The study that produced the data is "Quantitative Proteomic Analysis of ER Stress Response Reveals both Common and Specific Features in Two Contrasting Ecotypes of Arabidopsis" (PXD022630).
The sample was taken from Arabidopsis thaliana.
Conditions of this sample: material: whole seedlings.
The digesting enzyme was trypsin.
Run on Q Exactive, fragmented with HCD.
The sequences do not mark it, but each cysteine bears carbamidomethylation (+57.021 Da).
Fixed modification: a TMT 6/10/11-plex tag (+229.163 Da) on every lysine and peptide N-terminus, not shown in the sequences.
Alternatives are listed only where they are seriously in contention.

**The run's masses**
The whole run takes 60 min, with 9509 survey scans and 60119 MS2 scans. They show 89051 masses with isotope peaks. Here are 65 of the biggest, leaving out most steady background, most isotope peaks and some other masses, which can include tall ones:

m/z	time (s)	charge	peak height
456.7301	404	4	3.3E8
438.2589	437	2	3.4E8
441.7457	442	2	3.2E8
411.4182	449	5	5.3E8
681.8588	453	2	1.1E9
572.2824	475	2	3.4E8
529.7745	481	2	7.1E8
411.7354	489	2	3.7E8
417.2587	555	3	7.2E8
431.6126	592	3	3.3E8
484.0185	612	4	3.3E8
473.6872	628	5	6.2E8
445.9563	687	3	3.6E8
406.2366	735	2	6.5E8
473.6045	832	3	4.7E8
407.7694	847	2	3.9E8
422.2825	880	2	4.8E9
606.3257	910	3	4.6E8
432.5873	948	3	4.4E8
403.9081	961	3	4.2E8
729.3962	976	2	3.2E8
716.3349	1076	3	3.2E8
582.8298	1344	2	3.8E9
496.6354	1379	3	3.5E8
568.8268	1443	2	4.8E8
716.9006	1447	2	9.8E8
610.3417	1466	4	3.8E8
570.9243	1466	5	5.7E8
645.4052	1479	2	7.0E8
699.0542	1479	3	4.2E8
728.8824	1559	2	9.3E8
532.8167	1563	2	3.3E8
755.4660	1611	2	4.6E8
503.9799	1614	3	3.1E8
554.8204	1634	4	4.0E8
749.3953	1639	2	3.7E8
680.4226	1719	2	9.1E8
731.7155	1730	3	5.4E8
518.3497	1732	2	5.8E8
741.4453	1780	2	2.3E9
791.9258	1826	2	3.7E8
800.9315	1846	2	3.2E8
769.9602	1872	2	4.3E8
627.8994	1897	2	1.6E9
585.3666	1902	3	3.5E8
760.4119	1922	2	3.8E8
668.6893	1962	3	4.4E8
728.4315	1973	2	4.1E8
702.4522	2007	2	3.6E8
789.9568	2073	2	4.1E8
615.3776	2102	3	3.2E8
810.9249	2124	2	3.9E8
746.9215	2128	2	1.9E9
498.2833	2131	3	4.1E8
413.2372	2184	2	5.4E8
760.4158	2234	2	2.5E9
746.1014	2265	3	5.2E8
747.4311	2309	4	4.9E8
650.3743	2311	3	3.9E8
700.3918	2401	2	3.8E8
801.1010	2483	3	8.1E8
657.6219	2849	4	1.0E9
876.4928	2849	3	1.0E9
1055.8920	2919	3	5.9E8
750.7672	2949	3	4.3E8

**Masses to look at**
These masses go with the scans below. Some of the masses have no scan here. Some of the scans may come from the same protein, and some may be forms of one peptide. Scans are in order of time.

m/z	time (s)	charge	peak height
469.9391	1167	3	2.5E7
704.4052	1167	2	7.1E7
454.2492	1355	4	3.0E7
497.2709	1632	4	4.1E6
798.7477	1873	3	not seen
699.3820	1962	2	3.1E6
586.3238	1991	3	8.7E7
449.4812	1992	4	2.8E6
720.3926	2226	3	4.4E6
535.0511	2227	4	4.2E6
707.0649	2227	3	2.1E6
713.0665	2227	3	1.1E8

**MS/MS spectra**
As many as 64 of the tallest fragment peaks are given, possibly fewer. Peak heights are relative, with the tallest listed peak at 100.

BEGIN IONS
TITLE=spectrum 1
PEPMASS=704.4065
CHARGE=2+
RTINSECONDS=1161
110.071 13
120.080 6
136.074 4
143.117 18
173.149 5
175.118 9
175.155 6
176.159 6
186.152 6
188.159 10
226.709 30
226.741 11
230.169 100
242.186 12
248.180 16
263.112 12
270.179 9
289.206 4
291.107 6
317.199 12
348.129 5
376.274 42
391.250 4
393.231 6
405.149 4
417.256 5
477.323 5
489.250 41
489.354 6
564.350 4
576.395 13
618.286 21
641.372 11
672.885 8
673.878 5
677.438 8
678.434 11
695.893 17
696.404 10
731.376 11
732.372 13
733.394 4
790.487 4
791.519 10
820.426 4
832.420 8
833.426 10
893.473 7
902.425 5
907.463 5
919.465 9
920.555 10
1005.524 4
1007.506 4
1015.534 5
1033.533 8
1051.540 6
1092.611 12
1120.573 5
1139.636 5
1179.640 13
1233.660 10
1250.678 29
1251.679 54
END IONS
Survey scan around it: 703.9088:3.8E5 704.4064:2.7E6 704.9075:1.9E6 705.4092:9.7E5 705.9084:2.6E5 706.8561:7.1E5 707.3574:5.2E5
ID: SGDELTSLK, probability 99%
Protein: Heat shock protein 90-2 (HSP90-2, P55737) (or a close relative)
Ions assigned:
376.27,y1
489.35,y2
576.40,y3
677.44,y4
317.20,b1
489.25,b3
618.29,b4
731.38,b5
832.42,b6
919.47,b7
289.21,a1
695.89,parent-NH3++
230.17,whole tag
696.40,parent-NH3++ iso1

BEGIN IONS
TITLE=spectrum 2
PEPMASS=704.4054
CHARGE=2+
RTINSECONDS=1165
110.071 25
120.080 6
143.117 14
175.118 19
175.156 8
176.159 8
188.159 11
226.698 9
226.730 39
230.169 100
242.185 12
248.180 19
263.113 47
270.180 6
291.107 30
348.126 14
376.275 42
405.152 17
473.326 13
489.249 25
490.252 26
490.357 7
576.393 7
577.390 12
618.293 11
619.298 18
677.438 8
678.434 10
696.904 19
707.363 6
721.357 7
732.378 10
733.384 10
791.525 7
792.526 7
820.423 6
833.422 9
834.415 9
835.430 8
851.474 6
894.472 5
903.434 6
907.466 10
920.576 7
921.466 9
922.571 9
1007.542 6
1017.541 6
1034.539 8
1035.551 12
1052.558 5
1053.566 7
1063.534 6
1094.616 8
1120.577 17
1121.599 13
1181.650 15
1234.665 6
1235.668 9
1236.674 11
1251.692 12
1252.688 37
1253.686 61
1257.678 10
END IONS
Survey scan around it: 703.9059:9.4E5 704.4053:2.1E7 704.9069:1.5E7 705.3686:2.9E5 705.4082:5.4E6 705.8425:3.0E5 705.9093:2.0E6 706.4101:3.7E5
Same precursor as scan 1 and at about the same time. The peaks in common include that scan's b3, b4, y1, y3 and y4.
ID: SGDELTSLK, probability 90%
Protein: Heat shock protein 90-2 (HSP90-2, P55737) (or a close relative)
Ions assigned:
376.28,y1
576.39,y3
677.44,y4
489.25,b3
618.29,b4
230.17,whole tag

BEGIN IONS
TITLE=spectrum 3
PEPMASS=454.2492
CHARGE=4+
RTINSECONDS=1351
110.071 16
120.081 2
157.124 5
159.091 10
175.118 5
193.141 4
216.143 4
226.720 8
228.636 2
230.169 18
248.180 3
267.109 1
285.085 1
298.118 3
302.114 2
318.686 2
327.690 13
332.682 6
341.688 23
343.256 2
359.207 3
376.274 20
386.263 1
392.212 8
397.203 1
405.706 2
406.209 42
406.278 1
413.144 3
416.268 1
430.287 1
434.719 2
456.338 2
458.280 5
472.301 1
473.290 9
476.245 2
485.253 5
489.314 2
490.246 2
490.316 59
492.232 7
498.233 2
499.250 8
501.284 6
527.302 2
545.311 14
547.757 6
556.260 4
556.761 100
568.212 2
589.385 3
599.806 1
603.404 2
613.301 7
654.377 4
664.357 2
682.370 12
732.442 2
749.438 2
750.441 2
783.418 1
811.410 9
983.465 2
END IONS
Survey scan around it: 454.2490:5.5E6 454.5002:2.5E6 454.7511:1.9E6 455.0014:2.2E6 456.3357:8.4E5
ID: EVSHEWDLVNK, probability 99%
Protein: Heat shock protein 90-2 (HSP90-2, P55737) (or a close relative)
Ions assigned:
376.27,y1
490.32,y2
589.39,y3
359.21,b1
458.28,b2
545.31,b3
682.37,b4
341.69,b4++
811.41,b5
406.21,b5++
499.25,b6++
556.76,b7++
613.30,b8++
472.30,y2-H2O
473.29,y2-NH3
527.30,b3-H2O
664.36,b4-H2O
332.68,b4-H2O++
397.20,b5-H2O++
490.25,b6-H2O++
547.76,b7-H2O++
430.29,a2
654.38,a4
783.42,a5
267.11,internal-HE
302.11,internal-WD
568.21,internal-HEWD
110.07,immonium H
159.09,immonium W
230.17,whole tag

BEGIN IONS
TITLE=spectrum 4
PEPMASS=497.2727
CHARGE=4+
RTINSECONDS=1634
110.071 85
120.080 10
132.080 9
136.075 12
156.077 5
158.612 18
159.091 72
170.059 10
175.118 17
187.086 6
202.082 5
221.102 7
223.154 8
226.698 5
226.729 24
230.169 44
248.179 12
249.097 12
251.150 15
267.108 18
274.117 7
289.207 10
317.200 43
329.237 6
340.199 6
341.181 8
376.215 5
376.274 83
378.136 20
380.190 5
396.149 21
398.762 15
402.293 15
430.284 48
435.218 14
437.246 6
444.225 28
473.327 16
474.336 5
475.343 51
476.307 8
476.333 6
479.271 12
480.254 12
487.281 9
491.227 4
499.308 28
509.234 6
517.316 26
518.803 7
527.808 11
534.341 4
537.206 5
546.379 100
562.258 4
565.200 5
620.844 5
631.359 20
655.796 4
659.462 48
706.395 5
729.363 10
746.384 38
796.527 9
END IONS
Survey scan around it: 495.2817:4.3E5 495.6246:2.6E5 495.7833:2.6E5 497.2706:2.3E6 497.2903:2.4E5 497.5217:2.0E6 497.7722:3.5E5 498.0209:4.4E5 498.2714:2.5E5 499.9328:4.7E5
ID: SLSNDWEEHLAVK, probability 99%
Protein: Heat shock protein 90-2 (HSP90-2, P55737) (or a close relative)
Ions assigned:
376.27,y1
475.34,y2
546.38,y3
659.46,y4
796.53,y5
398.76,y5++
527.81,y7++
620.84,y8++
317.20,b1
430.28,b2
517.32,b3
631.36,b4
746.38,b5
518.80,y7-H2O++
499.31,b3-H2O
729.36,b5-NH3
655.80,b9-NH3++
289.21,a1
402.29,a2
202.08,internal-SN
223.15,internal-HL-CO
249.10,internal-EH-H2O
251.15,internal-HL
267.11,internal-EH
378.14,internal-EEH-H2O
380.19,internal-EHL
396.15,internal-EEH
509.23,internal-EEHL
110.07,immonium H
159.09,immonium W
230.17,whole tag

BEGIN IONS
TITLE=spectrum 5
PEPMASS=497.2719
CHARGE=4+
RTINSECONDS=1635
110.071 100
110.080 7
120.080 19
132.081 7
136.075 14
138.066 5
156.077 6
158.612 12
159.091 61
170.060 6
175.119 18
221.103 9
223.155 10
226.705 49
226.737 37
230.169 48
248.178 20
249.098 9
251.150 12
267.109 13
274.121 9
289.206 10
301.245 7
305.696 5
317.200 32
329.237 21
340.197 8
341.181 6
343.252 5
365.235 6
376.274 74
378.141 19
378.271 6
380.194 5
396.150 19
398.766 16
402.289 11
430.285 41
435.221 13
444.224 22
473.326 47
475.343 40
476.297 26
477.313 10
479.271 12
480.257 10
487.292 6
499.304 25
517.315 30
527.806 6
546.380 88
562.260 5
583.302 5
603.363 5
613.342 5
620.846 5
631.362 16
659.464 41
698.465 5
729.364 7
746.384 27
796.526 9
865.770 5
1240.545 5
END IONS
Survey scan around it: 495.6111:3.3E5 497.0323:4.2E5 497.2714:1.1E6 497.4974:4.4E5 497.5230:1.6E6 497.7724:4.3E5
The same precursor as scan 4 and at about the same time. Recurring here: that scan's y1, y2, y3, y4, y5, y5++, y7++ and y8++.
ID: SLSNDWEEHLAVK, probability 99%
Protein: Heat shock protein 90-2 (HSP90-2, P55737) (or a close relative)
Ions assigned:
376.27,y1
475.34,y2
546.38,y3
659.46,y4
796.53,y5
398.77,y5++
527.81,y7++
620.85,y8++
317.20,b1
430.29,b2
517.32,b3
631.36,b4
746.38,b5
499.30,b3-H2O
613.34,b4-H2O
729.36,b5-NH3
289.21,a1
402.29,a2
603.36,a4
223.16,internal-HL-CO
249.10,internal-EH-H2O
251.15,internal-HL
267.11,internal-EH
378.14,internal-EEH-H2O
380.19,internal-EHL
396.15,internal-EEH
110.07,immonium H
159.09,immonium W
230.17,whole tag

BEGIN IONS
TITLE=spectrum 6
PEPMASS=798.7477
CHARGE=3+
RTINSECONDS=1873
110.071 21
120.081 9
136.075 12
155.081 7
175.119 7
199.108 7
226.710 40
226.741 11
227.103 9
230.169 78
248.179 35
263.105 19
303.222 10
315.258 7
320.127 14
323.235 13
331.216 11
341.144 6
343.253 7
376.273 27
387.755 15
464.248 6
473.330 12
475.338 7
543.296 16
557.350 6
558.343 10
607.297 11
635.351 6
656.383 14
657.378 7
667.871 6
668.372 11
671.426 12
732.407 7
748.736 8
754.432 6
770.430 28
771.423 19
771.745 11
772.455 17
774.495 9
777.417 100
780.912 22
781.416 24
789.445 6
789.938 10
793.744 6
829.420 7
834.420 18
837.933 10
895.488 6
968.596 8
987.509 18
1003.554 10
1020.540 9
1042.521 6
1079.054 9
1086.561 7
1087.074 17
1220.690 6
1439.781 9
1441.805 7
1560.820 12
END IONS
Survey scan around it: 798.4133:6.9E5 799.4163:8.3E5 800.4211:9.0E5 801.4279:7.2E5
ID: TM[Oxidation]EINPENSIMDELRK, probability 99%
Protein: Heat shock protein 90-2 (HSP90-2, P55737) (or a close relative)
Ions assigned:
376.27,y1
323.24,y3++
774.50,y4
387.76,y4++
1220.69,y8
667.87,y9++
1560.82,y11
780.91,y11++
837.93,y12++
331.22,b1
607.30,b3
834.42,b5
1003.55,y6-NH3
829.42,y12-NH3++
543.30,b3-CH4SO
656.38,b4-CH4SO
770.43,b5-CH4SO
1042.52,b7-H2O
303.22,a1
777.42,parent-CH4SO+++
341.14,internal-NPE
230.17,whole tag
657.38,b4-CH4SO iso1
771.42,b5-CH4SO iso1
781.42,y11++ iso1

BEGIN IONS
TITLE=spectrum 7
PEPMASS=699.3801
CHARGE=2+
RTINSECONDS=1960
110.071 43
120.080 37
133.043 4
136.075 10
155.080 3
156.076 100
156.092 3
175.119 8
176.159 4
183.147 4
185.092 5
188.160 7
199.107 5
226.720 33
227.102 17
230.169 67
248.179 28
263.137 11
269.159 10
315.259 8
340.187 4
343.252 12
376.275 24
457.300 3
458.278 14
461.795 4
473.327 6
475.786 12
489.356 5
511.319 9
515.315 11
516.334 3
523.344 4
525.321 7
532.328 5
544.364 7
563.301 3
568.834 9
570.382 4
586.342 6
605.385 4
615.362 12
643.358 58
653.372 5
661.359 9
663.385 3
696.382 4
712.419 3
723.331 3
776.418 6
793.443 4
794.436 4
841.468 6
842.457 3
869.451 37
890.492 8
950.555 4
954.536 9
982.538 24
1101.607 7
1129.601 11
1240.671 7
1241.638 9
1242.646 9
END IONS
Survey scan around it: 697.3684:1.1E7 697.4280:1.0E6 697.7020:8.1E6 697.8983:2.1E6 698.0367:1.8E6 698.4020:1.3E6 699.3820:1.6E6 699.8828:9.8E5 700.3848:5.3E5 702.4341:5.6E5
ID: LDGQPELFIH, probability 99%
Protein: Heat shock protein 90-2 (HSP90-2, P55737) (or a close relative)
Ions assigned:
156.08,y1
269.16,y2
343.25,b1
458.28,b2
643.36,b4
869.45,b6
982.54,b7
1129.60,b8
315.26,a1
615.36,a4
841.47,a6
954.54,a7
1101.61,a8
199.11,internal-PE-CO
227.10,internal-PE
340.19,internal-PEL
110.07,immonium H
120.08,immonium F
230.17,whole tag
842.46,a6 iso1

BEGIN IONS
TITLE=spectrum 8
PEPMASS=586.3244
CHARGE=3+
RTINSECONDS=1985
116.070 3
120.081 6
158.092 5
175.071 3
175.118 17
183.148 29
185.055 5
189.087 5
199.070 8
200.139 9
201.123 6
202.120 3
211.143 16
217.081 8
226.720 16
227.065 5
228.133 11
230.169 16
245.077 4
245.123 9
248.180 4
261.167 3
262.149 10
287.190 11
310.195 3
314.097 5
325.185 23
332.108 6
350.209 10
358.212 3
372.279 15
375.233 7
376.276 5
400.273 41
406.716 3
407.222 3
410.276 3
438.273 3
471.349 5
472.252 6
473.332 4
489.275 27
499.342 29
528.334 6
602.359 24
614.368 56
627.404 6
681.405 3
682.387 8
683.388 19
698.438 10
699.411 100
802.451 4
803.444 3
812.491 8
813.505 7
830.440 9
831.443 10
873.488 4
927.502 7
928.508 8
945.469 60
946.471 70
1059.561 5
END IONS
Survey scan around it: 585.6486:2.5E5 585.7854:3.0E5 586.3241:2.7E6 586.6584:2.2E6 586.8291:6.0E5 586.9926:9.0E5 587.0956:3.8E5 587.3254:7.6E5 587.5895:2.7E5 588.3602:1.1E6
ID: GIVDSEDLPLNISR, probability 99%
Protein: Heat shock protein 90-2 (HSP90-2, P55737) (or a close relative)
Ions assigned:
175.12,y1
262.15,y2
375.23,y3
489.28,y4
602.36,y5
699.41,y6
350.21,y6++
812.49,y7
287.19,b1
400.27,b2
499.34,b3
614.37,b4
830.44,b6
945.47,b7
158.09,y1-NH3
245.12,y2-NH3
472.25,y4-NH3
681.41,y6-H2O
682.39,y6-NH3
683.39,b5-H2O
372.28,a2
471.35,a3
802.45,a6
183.15,internal-LP-CO
189.09,internal-SE-CO
199.07,internal-SE-H2O
200.14,internal-LN-CO
201.12,internal-IS
211.14,internal-LP
217.08,internal-SE
227.07,internal-ED-H2O
228.13,internal-LN
245.08,internal-ED
314.10,internal-DSE-H2O
325.19,internal-PLN
332.11,internal-DSE
438.27,internal-LPLN
230.17,whole tag
803.44,a6 iso1
813.51,y7 iso1
946.47,b7 iso1

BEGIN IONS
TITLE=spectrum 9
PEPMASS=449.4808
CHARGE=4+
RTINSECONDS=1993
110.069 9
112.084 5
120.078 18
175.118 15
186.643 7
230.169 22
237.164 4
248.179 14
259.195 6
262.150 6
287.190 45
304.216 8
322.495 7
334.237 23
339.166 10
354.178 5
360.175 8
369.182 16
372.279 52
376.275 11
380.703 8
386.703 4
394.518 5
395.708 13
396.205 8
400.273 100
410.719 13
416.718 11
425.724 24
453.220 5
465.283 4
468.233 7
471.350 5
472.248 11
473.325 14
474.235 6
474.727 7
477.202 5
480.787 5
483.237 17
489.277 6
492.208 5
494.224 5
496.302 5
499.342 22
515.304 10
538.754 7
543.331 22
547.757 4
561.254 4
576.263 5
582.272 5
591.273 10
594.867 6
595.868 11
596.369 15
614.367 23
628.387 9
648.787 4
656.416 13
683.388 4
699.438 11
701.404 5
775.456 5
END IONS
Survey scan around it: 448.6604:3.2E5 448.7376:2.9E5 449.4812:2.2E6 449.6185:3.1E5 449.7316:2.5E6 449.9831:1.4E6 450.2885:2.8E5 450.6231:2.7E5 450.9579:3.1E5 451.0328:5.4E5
ID: no confident match

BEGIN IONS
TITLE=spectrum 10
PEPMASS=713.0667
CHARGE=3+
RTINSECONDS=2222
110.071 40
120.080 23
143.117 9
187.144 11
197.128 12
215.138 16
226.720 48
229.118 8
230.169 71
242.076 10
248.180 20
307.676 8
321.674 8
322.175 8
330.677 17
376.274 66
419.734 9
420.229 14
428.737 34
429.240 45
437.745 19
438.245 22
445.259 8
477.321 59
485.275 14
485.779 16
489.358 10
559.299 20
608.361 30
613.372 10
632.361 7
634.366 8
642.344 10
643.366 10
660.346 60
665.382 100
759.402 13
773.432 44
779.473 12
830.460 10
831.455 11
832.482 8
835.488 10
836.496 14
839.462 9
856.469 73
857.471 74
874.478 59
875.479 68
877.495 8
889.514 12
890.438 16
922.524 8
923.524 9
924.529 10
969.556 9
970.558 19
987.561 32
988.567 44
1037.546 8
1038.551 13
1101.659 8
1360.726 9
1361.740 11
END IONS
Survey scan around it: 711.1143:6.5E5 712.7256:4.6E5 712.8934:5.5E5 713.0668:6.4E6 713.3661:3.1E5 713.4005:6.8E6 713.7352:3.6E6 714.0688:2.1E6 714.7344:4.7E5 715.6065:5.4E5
ID: TNNTLTIIDSGIGMTK, probability 99%
Protein: Heat shock protein 90-2 (HSP90-2, P55737) (or a close relative)
Ions assigned:
376.27,y1
477.32,y2
608.36,y3
665.38,y4
835.49,y6
922.52,y7
1037.55,y8
632.36,y10++
445.26,b2
559.30,b3
660.35,b4
773.43,b5
874.48,b6
987.56,b7
642.34,b4-H2O
856.47,b6-H2O
969.56,b7-H2O
187.14,internal-TL-CO
197.13,internal-TL-H2O
215.14,internal-TL
229.12,internal-ID
230.17,whole tag
857.47,b6-H2O iso1

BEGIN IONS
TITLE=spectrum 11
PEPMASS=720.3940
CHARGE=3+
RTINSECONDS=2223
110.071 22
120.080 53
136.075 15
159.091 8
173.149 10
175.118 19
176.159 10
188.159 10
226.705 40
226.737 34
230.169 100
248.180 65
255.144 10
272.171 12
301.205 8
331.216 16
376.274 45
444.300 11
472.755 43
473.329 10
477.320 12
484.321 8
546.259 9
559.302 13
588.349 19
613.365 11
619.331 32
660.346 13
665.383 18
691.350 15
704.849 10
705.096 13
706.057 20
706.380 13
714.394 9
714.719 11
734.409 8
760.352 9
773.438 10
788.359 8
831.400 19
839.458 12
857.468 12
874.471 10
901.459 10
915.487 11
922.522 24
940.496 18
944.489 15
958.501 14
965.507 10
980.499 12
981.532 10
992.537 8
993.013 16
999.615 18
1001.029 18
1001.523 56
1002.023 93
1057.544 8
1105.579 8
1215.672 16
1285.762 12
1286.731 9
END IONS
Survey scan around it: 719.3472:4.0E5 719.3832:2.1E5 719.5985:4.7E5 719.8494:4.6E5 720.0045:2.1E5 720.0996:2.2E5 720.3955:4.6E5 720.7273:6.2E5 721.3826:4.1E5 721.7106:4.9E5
ID: unknown

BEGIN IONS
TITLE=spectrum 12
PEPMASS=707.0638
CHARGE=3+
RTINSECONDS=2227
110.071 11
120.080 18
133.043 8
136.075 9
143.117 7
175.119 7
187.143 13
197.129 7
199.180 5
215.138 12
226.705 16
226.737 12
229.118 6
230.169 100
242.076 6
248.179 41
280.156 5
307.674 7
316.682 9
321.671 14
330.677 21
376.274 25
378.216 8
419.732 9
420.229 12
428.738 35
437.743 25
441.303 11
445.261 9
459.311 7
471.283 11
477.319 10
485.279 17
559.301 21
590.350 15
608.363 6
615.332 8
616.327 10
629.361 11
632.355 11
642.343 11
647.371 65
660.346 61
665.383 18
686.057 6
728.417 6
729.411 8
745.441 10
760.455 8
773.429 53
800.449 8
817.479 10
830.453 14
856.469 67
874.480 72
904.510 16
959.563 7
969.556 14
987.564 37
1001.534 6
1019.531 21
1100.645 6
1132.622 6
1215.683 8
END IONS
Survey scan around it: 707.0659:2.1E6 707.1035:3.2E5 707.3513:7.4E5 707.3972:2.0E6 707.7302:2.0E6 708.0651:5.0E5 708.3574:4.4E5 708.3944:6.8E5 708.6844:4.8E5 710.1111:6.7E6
ID: no confident match

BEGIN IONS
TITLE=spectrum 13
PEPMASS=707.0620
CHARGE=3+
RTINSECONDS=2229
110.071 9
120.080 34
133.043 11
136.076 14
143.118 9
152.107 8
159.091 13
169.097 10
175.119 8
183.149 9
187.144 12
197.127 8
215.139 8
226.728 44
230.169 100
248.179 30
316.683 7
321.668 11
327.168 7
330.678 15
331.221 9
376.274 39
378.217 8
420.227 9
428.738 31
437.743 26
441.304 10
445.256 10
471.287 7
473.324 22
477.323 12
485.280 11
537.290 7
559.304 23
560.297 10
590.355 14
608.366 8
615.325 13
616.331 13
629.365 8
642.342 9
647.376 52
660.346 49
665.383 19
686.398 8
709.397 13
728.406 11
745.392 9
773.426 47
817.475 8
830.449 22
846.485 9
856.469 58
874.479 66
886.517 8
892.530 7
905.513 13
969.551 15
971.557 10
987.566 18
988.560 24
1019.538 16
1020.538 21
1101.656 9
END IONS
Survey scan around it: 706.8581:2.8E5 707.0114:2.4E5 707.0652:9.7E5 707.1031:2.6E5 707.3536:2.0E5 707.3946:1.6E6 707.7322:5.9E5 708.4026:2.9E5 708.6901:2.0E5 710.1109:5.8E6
ID: not identified

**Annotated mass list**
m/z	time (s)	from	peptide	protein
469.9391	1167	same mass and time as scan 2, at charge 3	SGDELTSLK	HSP90-2 (or a close relative)
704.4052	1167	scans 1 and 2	SGDELTSLK	HSP90-2 (or a close relative)
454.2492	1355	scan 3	EVSHEWDLVNK	HSP90-2 (or a close relative)
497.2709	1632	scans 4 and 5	SLSNDWEEHLAVK	HSP90-2 (or a close relative)
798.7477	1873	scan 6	TM[Oxidation]EINPENSIMDELRK	HSP90-2 (or a close relative)
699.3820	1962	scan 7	LDGQPELFIH	HSP90-2 (or a close relative)
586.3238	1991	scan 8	GIVDSEDLPLNISR	HSP90-2 (or a close relative)
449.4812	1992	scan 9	no label	-
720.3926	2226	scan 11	no label	-
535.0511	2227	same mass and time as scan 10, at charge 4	TNNTLTIIDSGIGMTK	HSP90-2 (or a close relative)
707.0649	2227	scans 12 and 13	no label	-
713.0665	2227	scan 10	TNNTLTIIDSGIGMTK	HSP90-2 (or a close relative)

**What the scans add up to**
- Scans 1, 2, 3, 4, 5, 6, 7, 8 and 10: 7 peptides of Heat shock protein 90-2 (HSP90-2, P55737). These scans cover residues 57-66, 72-87, 253-263, 286-298, 358-371, 441-449 and 604-619 of its 699 residues. Each could also come from a close relative.